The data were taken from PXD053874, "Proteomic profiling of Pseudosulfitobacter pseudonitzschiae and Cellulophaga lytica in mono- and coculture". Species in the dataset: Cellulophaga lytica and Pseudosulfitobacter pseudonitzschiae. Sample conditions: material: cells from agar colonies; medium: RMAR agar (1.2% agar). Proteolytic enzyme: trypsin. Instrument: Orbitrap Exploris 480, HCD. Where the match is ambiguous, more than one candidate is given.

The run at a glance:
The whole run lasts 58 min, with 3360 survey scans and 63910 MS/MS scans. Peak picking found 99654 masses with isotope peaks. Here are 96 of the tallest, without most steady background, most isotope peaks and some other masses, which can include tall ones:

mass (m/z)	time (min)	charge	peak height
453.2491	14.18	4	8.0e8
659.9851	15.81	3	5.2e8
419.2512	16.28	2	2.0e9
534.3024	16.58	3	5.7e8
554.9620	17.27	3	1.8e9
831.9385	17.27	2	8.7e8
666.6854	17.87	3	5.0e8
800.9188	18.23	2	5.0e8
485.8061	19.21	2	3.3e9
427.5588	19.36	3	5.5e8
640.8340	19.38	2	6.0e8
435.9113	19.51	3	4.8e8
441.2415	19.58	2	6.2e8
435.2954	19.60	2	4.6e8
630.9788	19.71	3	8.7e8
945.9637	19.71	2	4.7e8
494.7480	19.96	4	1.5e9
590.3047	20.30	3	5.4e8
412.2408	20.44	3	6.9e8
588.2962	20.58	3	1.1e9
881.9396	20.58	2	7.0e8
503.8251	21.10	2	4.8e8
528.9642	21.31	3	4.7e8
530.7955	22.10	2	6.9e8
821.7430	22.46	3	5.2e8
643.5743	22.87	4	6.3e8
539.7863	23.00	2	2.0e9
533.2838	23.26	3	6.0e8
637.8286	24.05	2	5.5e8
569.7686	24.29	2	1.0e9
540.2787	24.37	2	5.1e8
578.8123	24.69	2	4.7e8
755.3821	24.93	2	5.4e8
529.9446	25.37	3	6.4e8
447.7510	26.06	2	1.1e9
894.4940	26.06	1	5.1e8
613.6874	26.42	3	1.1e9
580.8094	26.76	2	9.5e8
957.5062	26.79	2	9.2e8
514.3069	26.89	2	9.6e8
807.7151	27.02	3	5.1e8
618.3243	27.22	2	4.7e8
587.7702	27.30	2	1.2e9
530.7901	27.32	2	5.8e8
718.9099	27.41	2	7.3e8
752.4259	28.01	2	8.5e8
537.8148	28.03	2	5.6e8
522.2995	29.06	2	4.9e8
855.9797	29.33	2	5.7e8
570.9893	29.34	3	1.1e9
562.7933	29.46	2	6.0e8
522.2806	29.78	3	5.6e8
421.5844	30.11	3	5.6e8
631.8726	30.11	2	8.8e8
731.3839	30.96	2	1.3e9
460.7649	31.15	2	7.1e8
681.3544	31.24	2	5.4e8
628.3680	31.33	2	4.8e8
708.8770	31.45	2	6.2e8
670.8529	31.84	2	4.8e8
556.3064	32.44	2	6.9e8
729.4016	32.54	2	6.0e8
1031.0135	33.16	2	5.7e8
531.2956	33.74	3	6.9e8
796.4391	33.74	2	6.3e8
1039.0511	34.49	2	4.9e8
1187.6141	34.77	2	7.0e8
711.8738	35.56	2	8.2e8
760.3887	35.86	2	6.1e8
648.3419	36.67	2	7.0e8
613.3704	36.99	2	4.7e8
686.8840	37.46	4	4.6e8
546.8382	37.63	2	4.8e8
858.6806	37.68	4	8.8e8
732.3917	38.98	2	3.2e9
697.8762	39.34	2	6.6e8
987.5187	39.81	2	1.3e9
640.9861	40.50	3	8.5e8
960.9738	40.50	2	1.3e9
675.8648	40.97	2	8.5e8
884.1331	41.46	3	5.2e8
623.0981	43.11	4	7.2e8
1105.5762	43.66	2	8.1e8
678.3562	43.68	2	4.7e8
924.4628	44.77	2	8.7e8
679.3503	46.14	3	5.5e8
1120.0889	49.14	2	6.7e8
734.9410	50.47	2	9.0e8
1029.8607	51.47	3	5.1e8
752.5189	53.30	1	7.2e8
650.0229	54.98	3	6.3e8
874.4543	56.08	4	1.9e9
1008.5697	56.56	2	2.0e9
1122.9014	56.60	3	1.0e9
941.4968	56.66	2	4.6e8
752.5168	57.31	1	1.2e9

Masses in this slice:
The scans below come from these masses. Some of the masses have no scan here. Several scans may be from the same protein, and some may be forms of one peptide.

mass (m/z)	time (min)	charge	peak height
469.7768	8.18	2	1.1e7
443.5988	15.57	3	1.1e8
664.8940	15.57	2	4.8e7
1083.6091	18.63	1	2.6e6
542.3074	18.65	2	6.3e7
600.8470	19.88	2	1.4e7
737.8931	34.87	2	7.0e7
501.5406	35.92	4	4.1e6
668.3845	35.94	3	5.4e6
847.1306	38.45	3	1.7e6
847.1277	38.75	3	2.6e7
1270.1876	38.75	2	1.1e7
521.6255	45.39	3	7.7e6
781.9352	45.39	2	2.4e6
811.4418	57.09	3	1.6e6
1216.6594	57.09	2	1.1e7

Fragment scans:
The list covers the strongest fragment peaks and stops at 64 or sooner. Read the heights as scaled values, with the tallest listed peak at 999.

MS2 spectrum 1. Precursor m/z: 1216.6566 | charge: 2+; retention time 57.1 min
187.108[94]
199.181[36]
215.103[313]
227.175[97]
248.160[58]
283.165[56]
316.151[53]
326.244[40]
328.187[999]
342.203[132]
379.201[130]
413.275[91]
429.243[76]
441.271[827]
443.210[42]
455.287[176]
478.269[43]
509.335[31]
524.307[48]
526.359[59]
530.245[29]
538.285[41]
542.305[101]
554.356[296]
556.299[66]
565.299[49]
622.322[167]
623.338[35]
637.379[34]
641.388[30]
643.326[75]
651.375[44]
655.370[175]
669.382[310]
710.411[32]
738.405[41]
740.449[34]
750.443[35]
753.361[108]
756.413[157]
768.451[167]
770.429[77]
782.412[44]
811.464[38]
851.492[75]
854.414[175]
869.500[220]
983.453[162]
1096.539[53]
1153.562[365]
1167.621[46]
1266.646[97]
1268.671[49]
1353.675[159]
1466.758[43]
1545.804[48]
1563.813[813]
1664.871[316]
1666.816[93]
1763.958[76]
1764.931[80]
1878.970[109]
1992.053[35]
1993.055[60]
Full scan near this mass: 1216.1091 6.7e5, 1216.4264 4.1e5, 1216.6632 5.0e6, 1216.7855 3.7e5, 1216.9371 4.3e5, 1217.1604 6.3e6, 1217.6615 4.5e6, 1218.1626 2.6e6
Shortlist: {"DVLLLDVTPLSLGIETMGSVMTK": "99%"}
From: Chaperone protein DnaK (dnaK, F0RAD4)
Ions assigned: 248.160 = y2, 379.201 = y3, 478.269 = y4, 565.299 = y5, 622.322 = y6, 753.361 = y7, 854.414 = y8, 983.453 = y9, 1096.539 = y10, 1153.562 = y11, 1266.646 = y12, 1353.675 = y13, 1466.758 = y14, 1563.813 = y15, 782.412 = y15++, 1664.871 = y16, 1878.970 = y18, 1992.053 = y19, 215.103 = b2, 328.187 = b3, 441.271 = b4, 554.356 = b5, 669.382 = b6, 768.451 = b7, 869.500 = b8, 1545.804 = y15-H2O, 651.375 = b6-H2O, 750.443 = b7-H2O, 851.492 = b8-H2O, 187.108 = a2, 413.275 = a4, 526.359 = a5, 641.388 = a6, 199.181 = internal LL-CO, 227.175 = internal LL, 316.151 = internal DVT, 326.244 = internal VLL, 342.203 = internal LLD, 455.287 = internal LLLD, 1993.055 = y19 isotope

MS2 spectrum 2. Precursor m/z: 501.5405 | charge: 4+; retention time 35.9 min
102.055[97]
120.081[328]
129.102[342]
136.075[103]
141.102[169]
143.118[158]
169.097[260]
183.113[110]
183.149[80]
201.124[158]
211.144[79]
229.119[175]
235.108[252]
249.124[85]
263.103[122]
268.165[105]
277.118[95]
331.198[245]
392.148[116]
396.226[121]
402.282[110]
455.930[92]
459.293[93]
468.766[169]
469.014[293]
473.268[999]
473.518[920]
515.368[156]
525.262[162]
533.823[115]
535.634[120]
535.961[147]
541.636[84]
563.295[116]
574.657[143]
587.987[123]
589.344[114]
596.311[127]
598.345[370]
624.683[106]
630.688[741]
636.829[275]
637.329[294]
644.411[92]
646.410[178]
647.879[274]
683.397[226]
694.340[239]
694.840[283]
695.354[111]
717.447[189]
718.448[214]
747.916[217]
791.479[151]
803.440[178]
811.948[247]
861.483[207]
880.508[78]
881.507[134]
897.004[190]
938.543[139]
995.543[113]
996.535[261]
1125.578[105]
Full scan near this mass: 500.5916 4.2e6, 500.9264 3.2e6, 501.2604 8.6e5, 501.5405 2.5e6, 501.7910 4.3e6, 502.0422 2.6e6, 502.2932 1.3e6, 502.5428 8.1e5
Shortlist: {"IPAVQEAVEKFFGKKPSK": "99%"}
From: Chaperone protein DnaK (dnaK, F0RAD4)
Ions assigned: 331.198 = y3, 459.293 = y4, 644.411 = y6, 791.479 = y7, 938.543 = y8, 533.823 = y9++, 598.345 = y10++, 647.879 = y11++, 683.397 = y12++, 455.930 = y12+++, 747.916 = y13++, 811.948 = y14++, 541.636 = y14+++, 861.483 = y15++, 574.657 = y15+++, 897.004 = y16++, 630.688 = y17+++, 473.268 = y17++++, 211.144 = b2, 129.102 = y1-H2O, 589.344 = y10-H2O++, 803.440 = y14-NH3++, 183.149 = a2, 268.165 = internal PAV, 396.226 = internal PAVQ, 102.055 = Imm-E, 120.081 = Imm-F, 473.518 = y17++++ isotope
Likely interfering peptide: LDFEDYAMLVRK, charge 3, m/z 500.59; its peaks: 229.119 = b2, 402.282 = y3, 515.368 = y4, 646.410 = y5, 717.447 = y6, 880.508 = y7

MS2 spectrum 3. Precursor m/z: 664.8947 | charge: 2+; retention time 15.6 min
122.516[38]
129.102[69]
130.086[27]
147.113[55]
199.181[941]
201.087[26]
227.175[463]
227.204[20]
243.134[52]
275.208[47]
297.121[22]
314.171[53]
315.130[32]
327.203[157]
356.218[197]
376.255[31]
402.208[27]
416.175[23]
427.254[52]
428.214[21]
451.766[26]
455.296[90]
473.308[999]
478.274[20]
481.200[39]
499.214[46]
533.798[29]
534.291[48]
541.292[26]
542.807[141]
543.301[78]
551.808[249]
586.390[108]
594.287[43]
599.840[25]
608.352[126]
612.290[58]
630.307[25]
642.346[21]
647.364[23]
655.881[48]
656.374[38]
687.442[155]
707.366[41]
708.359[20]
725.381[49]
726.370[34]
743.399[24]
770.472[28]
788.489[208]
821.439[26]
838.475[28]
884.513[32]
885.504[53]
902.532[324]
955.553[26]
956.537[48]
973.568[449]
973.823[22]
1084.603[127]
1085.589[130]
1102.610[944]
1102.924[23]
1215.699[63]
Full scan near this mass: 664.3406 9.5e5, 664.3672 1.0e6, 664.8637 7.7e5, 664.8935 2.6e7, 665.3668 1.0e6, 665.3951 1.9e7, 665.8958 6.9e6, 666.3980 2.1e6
Shortlist: {"LIEANTTIPTKK": "99%"}
From: Chaperone protein DnaK (dnaK, F0RAD4)
Ions assigned: 147.113 = y1, 275.208 = y2, 376.255 = y3, 473.308 = y4, 586.390 = y5, 687.442 = y6, 788.489 = y7, 902.532 = y8, 451.766 = y8++, 973.568 = y9, 1102.610 = y10, 551.808 = y10++, 1215.699 = y11, 608.352 = y11++, 227.175 = b2, 356.218 = b3, 427.254 = b4, 642.346 = b6, 743.399 = b7, 129.102 = y1-H2O, 130.086 = y1-NH3, 455.296 = y4-H2O, 770.472 = y7-H2O, 884.513 = y8-H2O, 885.504 = y8-NH3, 955.553 = y9-H2O, 956.537 = y9-NH3, 1084.603 = y10-H2O, 1085.589 = y10-NH3, 542.807 = y10-H2O++, 543.301 = y10-NH3++, 599.840 = y11-NH3++, 725.381 = b7-H2O, 726.370 = b7-NH3, 838.475 = b8-H2O, 199.181 = a2, 655.881 = precursor-H2O++, 656.374 = precursor-NH3++, 201.087 = internal EA, 243.134 = internal IE, 297.121 = internal EAN-H2O, 314.171 = internal IEA, 315.130 = internal EAN, 327.203 = internal PTK, 416.175 = internal EANT, 428.214 = internal IEAN

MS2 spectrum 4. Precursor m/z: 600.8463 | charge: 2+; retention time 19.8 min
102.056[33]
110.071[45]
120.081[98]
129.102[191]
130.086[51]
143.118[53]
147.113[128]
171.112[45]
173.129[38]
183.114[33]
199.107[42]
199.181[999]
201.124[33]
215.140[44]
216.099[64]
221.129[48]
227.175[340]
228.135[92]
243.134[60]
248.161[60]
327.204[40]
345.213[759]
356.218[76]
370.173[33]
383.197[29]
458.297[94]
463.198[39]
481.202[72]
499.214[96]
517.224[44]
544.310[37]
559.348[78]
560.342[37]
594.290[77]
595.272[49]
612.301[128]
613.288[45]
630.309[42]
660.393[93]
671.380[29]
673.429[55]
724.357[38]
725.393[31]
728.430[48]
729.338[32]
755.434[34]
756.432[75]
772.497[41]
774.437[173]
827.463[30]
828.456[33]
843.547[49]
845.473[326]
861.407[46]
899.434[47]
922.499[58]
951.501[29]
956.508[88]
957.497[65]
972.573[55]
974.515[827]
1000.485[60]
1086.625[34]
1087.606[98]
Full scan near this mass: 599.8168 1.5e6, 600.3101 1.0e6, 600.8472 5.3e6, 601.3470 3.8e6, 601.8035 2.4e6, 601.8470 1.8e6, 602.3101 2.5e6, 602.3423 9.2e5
Against scan 3, this peptide measures about 128.10 Da lighter. The peaks in common include scan 3's b2, b3 and y1. Moved by the same mass: scan 3's y3 to 248.161 (y2 here), y4 to 345.213 (y3 here), y5 to 458.297 (y4 here), y6 to 559.348 (y5 here), y7 to 660.393 (y6 here).
Shortlist: {"LIEANTTIPTK": "99%"}
From: Chaperone protein DnaK (dnaK, F0RAD4)
Ions assigned: 147.113 = y1, 248.161 = y2, 345.213 = y3, 458.297 = y4, 559.348 = y5, 660.393 = y6, 774.437 = y7, 845.473 = y8, 974.515 = y9, 1087.606 = y10, 227.175 = b2, 356.218 = b3, 129.102 = y1-H2O, 130.086 = y1-NH3, 327.204 = y3-H2O, 756.432 = y7-H2O, 827.463 = y8-H2O, 956.508 = y9-H2O, 957.497 = y9-NH3, 199.181 = a2, 171.112 = internal PT-CO, 199.107 = internal PT, 215.140 = internal TI, 216.099 = internal NT, 243.134 = internal IE, 102.056 = Imm-E

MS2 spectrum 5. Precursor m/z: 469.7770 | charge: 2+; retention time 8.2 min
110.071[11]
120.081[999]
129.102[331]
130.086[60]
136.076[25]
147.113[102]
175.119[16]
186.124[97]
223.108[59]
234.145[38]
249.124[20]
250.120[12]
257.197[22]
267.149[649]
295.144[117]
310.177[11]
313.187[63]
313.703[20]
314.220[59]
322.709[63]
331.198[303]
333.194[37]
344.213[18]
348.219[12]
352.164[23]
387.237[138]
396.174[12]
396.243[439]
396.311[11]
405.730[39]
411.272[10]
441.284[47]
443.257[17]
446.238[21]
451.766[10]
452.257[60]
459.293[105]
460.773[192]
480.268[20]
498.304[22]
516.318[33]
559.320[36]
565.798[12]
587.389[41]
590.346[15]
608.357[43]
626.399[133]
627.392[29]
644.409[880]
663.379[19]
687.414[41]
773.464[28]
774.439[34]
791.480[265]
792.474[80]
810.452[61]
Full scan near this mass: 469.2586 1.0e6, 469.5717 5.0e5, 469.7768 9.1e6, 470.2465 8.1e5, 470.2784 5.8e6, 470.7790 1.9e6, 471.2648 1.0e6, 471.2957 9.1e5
Compared with scan 2, this peptide measures about 1064.59 Da lighter. The peaks in common include that scan's y3, y4, y6 and y7.
Shortlist: {"FFGKKPSK": "99%"}
From: Chaperone protein DnaK (dnaK, F0RAD4)
Ions assigned: 147.113 = y1, 234.145 = y2, 331.198 = y3, 459.293 = y4, 587.389 = y5, 644.409 = y6, 322.709 = y6++, 791.480 = y7, 396.243 = y7++, 295.144 = b2, 352.164 = b3, 608.357 = b5, 129.102 = y1-H2O, 130.086 = y1-NH3, 313.187 = y3-H2O, 441.284 = y4-H2O, 626.399 = y6-H2O, 313.703 = y6-H2O++, 773.464 = y7-H2O, 387.237 = y7-H2O++, 590.346 = b5-H2O, 267.149 = a2, 460.773 = precursor-H2O++, 186.124 = internal GK, 257.197 = internal KK, 314.220 = internal GKK, 333.194 = internal FGK, 411.272 = internal GKKP, 120.081 = Imm-F

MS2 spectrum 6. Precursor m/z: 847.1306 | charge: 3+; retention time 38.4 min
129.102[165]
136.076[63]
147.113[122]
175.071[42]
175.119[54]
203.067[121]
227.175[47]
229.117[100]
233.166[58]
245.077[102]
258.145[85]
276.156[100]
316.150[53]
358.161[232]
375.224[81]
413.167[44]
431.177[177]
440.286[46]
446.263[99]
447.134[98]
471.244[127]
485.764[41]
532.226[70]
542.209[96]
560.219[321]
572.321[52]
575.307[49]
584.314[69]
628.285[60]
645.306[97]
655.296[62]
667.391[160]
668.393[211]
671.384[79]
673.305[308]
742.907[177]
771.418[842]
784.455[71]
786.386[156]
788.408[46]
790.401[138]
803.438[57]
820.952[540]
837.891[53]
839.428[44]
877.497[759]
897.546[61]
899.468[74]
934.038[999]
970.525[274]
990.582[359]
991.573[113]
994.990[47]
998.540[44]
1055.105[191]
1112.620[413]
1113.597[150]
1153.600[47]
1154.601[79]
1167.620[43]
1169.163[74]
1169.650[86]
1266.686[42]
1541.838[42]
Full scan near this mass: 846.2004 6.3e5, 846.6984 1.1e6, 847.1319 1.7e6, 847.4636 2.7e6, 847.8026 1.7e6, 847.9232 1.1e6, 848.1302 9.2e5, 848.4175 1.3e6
Shortlist: {"SDIDEIILVGGSTRIPAVQEAVEK": "99%"}
From: Chaperone protein DnaK (dnaK, F0RAD4)
Ions assigned: 147.113 = y1, 276.156 = y2, 375.224 = y3, 446.263 = y4, 575.307 = y5, 970.525 = y9, 485.764 = y9++, 742.907 = y14++, 1541.838 = y15, 771.418 = y15++, 820.952 = y16++, 877.497 = y17++, 934.038 = y18++, 990.582 = y19++, 1055.105 = y20++, 1112.620 = y21++, 1169.163 = y22++, 203.067 = b2, 316.150 = b3, 431.177 = b4, 560.219 = b5, 673.305 = b6, 786.386 = b7, 899.468 = b8, 998.540 = b9, 129.102 = y1-H2O, 258.145 = y2-H2O, 413.167 = b4-H2O, 542.209 = b5-H2O, 655.296 = b6-H2O, 175.071 = a2, 532.226 = a5, 645.306 = a6, 227.175 = internal II, 229.117 = internal DI, 245.077 = internal DE, 358.161 = internal IDE, 471.244 = internal IDEI

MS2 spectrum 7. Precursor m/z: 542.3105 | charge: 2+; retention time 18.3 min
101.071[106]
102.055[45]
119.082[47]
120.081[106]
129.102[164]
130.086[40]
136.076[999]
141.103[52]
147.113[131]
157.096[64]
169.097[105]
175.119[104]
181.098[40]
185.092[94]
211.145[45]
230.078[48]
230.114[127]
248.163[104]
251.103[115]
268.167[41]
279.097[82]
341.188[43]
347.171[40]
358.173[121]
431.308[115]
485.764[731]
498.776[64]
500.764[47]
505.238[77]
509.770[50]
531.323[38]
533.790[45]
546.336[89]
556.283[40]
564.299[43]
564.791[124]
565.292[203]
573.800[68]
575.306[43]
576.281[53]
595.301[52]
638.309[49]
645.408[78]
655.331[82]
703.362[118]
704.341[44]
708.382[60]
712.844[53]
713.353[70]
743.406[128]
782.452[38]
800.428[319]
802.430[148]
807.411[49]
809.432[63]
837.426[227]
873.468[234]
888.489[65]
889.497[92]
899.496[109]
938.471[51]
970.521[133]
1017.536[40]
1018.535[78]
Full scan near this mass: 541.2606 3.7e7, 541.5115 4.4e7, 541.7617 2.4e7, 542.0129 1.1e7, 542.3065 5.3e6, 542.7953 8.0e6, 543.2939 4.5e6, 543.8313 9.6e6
Compared with scan 6, this peptide measures about 1455.76 Da lighter. Shared peaks include that scan's y1, y5, y9 and y9++.
Shortlist: {"IPAVQEAVEK": "90%"}
From: Chaperone protein DnaK (dnaK, F0RAD4)
Ions assigned: 147.113 = y1, 575.306 = y5, 703.362 = y6, 802.430 = y7, 873.468 = y8, 970.521 = y9, 485.764 = y9++, 211.145 = b2, 129.102 = y1-H2O, 130.086 = y1-NH3, 533.790 = precursor-NH3++, 268.167 = internal PAV, 101.071 = Imm-Q, 102.055 = Imm-E
Likely interfering peptide: TQQFAYDYQENEVDKKR, charge 4, m/z 541.26; its peaks: 175.119 = y1, 230.114 = b2, 358.173 = b3, 431.308 = y3, 505.238 = b4, 546.336 = y4, 576.281 = b5, 645.408 = y5, 888.489 = y7, 1017.536 = y8

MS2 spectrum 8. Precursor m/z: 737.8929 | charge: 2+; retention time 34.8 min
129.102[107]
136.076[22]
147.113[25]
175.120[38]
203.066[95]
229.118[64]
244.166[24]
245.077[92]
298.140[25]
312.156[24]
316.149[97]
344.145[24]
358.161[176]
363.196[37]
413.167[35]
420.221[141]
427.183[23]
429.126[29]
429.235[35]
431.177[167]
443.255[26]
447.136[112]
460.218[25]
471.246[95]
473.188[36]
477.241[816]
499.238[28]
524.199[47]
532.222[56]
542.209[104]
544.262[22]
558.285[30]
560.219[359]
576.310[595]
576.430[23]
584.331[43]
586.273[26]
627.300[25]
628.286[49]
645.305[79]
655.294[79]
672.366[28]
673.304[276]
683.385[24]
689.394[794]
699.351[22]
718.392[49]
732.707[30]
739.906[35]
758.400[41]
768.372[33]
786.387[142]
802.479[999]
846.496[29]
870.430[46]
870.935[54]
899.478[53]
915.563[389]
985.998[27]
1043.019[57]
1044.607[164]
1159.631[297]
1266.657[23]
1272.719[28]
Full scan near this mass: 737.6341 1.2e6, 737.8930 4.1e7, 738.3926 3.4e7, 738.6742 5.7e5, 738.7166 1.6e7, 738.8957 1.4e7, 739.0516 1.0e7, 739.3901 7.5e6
Compared with scan 6, the neutral mass is about 1064.60 Da lighter. The peaks in common include scan 6's b2, b3, b4, b5, b6, b7 and b8. Moved by the same mass: scan 6's y15 to 477.241 (y5 here).
Shortlist: {"SDIDEIILVGGSTR": "99%"}
From: Chaperone protein DnaK (dnaK, F0RAD4)
Ions assigned: 175.120 = y1, 363.196 = y3, 420.221 = y4, 477.241 = y5, 576.310 = y6, 689.394 = y7, 802.479 = y8, 915.563 = y9, 1044.607 = y10, 1159.631 = y11, 1272.719 = y12, 203.066 = b2, 316.149 = b3, 431.177 = b4, 560.219 = b5, 673.304 = b6, 786.387 = b7, 899.478 = b8, 460.218 = y5-NH3, 672.366 = y7-NH3, 298.140 = b3-H2O, 413.167 = b4-H2O, 542.209 = b5-H2O, 655.294 = b6-H2O, 768.372 = b7-H2O, 532.222 = a5, 645.305 = a6, 229.118 = internal DI, 245.077 = internal DE, 344.145 = internal DID, 358.161 = internal IDE, 471.246 = internal IDEI, 473.188 = internal DIDE

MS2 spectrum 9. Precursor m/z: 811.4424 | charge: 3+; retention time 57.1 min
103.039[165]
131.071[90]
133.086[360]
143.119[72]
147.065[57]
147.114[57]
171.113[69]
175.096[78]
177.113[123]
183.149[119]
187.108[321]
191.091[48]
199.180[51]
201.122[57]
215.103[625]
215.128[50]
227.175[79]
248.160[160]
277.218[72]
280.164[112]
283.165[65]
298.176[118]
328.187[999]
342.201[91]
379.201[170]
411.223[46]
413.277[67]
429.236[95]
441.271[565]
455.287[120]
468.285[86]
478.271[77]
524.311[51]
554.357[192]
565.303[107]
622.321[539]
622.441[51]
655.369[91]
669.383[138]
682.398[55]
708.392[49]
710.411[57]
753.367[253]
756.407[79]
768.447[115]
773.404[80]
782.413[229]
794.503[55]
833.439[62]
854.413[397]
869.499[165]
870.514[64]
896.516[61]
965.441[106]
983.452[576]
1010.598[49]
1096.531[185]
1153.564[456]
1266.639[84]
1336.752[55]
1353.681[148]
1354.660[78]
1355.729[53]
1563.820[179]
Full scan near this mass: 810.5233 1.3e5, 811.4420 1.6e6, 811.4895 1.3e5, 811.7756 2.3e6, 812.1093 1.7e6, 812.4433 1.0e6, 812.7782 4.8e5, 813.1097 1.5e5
Same neutral mass as scan 1, in a different charge state and at about the same time. Recurring here: scan 1's y8, y9, y10, y11, y12, y13, y15 and y15++.
Shortlist: {"DVLLLDVTPLSLGIETMGSVMTK": "99%"}
From: Chaperone protein DnaK (dnaK, F0RAD4)
Ions assigned: 147.114 = y1, 248.160 = y2, 379.201 = y3, 478.271 = y4, 565.303 = y5, 622.321 = y6, 753.367 = y7, 854.413 = y8, 983.452 = y9, 1096.531 = y10, 1153.564 = y11, 1266.639 = y12, 1353.681 = y13, 1563.820 = y15, 782.413 = y15++, 215.103 = b2, 328.187 = b3, 441.271 = b4, 554.357 = b5, 669.383 = b6, 768.447 = b7, 869.499 = b8, 1336.752 = b13, 965.441 = y9-H2O, 773.404 = y15-H2O++, 187.108 = a2, 413.277 = a4, 143.119 = internal LG-CO, 171.113 = internal LG, 199.180 = internal LL-CO, 201.122 = internal VT, 227.175 = internal LL, 280.164 = internal VTP-H2O, 298.176 = internal VTP, 342.201 = internal LLD, 429.236 = internal LDVT, 455.287 = internal LLLD, 468.285 = internal PLSLG

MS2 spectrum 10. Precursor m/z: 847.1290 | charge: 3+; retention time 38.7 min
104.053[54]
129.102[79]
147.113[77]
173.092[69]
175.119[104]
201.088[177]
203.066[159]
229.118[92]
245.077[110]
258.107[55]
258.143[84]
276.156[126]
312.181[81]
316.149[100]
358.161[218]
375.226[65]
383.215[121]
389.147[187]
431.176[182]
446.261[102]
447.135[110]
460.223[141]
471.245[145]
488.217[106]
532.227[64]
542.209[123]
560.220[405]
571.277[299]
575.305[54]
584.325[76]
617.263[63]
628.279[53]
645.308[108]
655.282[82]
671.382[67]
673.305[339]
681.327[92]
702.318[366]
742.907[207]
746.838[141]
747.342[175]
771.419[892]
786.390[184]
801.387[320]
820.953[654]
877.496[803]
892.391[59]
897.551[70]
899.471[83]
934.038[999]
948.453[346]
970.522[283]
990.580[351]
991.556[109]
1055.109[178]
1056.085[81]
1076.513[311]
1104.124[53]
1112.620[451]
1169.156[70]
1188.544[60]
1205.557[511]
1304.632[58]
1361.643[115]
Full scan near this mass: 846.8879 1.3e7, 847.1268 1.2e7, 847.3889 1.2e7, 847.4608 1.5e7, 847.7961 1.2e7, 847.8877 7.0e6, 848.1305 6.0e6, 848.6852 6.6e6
Same precursor as scan 6 and at about the same time. Shared peaks include that scan's y15++, y16++, y17++, y18++, y19++, y20++, y21++ and y22++.
Shortlist: {"SDIDEIILVGGSTRIPAVQEAVEK": "99%"}
From: Chaperone protein DnaK (dnaK, F0RAD4)
Ions assigned: 147.113 = y1, 276.156 = y2, 375.226 = y3, 446.261 = y4, 575.305 = y5, 970.522 = y9, 742.907 = y14++, 771.419 = y15++, 820.953 = y16++, 877.496 = y17++, 934.038 = y18++, 990.580 = y19++, 1055.109 = y20++, 1112.620 = y21++, 1169.156 = y22++, 203.066 = b2, 316.149 = b3, 431.176 = b4, 560.220 = b5, 673.305 = b6, 786.390 = b7, 899.471 = b8, 129.102 = y1-H2O, 258.143 = y2-H2O, 542.209 = b5-H2O, 532.227 = a5, 645.308 = a6, 173.092 = internal EA-CO, 201.088 = internal EA, 229.118 = internal DI, 245.077 = internal DE, 258.107 = internal QE, 358.161 = internal IDE, 471.245 = internal IDEI

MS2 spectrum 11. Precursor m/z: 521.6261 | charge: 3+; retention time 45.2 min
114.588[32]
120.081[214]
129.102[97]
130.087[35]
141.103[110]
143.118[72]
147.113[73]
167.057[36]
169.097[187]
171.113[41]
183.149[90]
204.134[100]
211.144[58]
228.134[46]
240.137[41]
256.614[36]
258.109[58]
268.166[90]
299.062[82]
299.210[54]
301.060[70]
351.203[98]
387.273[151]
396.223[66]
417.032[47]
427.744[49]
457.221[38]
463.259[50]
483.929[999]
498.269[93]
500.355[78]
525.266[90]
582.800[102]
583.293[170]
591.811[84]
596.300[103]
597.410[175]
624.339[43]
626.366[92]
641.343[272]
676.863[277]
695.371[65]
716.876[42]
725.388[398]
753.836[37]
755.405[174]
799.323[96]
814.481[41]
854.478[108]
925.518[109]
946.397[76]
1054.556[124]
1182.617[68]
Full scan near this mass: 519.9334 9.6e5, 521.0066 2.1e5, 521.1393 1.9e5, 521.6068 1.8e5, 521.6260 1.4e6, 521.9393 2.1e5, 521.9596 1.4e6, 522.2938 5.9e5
Compared with scan 2, the neutral mass is about 440.28 Da lighter. Shared peaks include that scan's b2. Shifted by that mass, divided by the ion's charge: scan 2's y6 to 204.134 (y2 here), y7 to 351.203 (y3 here), y8 to 498.269 (y4 here), y11++ to 427.744 (y7++ here), y12++ to 463.259 (y8++ here).
Shortlist: {"IPAVQEAVEKFFGK": "99%"}
From: Chaperone protein DnaK (dnaK, F0RAD4)
Ions assigned: 147.113 = y1, 204.134 = y2, 351.203 = y3, 498.269 = y4, 626.366 = y5, 755.405 = y6, 854.478 = y7, 427.744 = y7++, 925.518 = y8, 463.259 = y8++, 1054.556 = y9, 1182.617 = y10, 591.811 = y10++, 641.343 = y11++, 676.863 = y12++, 725.388 = y13++, 483.929 = y13+++, 211.144 = b2, 129.102 = y1-H2O, 130.087 = y1-NH3, 582.800 = y10-H2O++, 583.293 = y10-NH3++, 716.876 = y13-NH3++, 183.149 = a2, 141.103 = internal PA-CO, 143.118 = internal AV-CO, 169.097 = internal PA, 171.113 = internal AV, 228.134 = internal VQ, 258.109 = internal QE, 268.166 = internal PAV, 396.223 = internal PAVQ, 525.266 = internal PAVQE, 596.300 = internal PAVQEA, 120.081 = Imm-F

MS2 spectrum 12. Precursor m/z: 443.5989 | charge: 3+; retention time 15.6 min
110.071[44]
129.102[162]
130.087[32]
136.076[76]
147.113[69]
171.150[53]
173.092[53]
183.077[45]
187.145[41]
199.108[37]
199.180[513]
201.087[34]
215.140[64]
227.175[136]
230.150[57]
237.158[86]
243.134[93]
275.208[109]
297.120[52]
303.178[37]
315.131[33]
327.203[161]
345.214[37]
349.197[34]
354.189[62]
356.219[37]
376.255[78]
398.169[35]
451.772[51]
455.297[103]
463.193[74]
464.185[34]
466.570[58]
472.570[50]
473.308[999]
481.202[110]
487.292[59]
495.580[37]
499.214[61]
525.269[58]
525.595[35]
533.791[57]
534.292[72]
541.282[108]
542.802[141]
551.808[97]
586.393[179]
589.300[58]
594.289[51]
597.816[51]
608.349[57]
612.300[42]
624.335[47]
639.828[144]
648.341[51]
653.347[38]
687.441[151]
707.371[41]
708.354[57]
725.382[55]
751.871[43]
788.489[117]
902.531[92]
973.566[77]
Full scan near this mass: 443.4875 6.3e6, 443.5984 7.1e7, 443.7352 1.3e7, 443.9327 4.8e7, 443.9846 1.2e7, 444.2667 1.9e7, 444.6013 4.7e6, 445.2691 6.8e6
The same neutral mass as scan 3, in a different charge state and at about the same time. Shared peaks include scan 3's y5, y6, y7, y8, y8++, y9, y10++ and y11++.
Shortlist: {"LIEANTTIPTKK": "99%"}
From: Chaperone protein DnaK (dnaK, F0RAD4)
Ions assigned: 147.113 = y1, 275.208 = y2, 376.255 = y3, 473.308 = y4, 237.158 = y4++, 586.393 = y5, 687.441 = y6, 788.489 = y7, 902.531 = y8, 451.772 = y8++, 973.566 = y9, 487.292 = y9++, 551.808 = y10++, 608.349 = y11++, 227.175 = b2, 356.219 = b3, 129.102 = y1-H2O, 130.087 = y1-NH3, 455.297 = y4-H2O, 542.802 = y10-H2O++, 624.335 = b6-H2O, 725.382 = b7-H2O, 199.180 = a2, 173.092 = internal EA-CO, 183.077 = internal EA-H2O, 187.145 = internal TI-CO, 199.108 = internal PT, 201.087 = internal EA, 215.140 = internal TI, 230.150 = internal TK, 243.134 = internal IE, 297.120 = internal EAN-H2O, 315.131 = internal EAN, 327.203 = internal PTK

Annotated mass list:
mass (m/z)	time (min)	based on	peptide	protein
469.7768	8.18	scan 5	FFGKKPSK	dnaK
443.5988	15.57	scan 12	LIEANTTIPTKK	dnaK
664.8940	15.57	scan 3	LIEANTTIPTKK	dnaK
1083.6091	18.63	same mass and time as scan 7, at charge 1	IPAVQEAVEK	dnaK
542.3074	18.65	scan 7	IPAVQEAVEK	dnaK
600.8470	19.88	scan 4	LIEANTTIPTK	dnaK
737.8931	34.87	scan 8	SDIDEIILVGGSTR	dnaK
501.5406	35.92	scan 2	IPAVQEAVEKFFGKKPSK	dnaK
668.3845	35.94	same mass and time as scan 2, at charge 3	IPAVQEAVEKFFGKKPSK	dnaK
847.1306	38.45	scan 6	SDIDEIILVGGSTRIPAVQEAVEK	dnaK
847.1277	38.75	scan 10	SDIDEIILVGGSTRIPAVQEAVEK	dnaK
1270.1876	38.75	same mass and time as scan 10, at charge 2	SDIDEIILVGGSTRIPAVQEAVEK	dnaK
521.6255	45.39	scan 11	IPAVQEAVEKFFGK	dnaK
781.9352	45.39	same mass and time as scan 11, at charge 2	IPAVQEAVEKFFGK	dnaK
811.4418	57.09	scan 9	DVLLLDVTPLSLGIETMGSVMTK	dnaK
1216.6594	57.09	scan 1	DVLLLDVTPLSLGIETMGSVMTK	dnaK

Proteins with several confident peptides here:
- Scans 1, 2, 3, 4, 5, 6, 7, 8, 9, 10, 11 and 12: 9 peptides of Chaperone protein DnaK (dnaK, F0RAD4). These scans cover residues 326-357 and 382-416 of its 634 residues.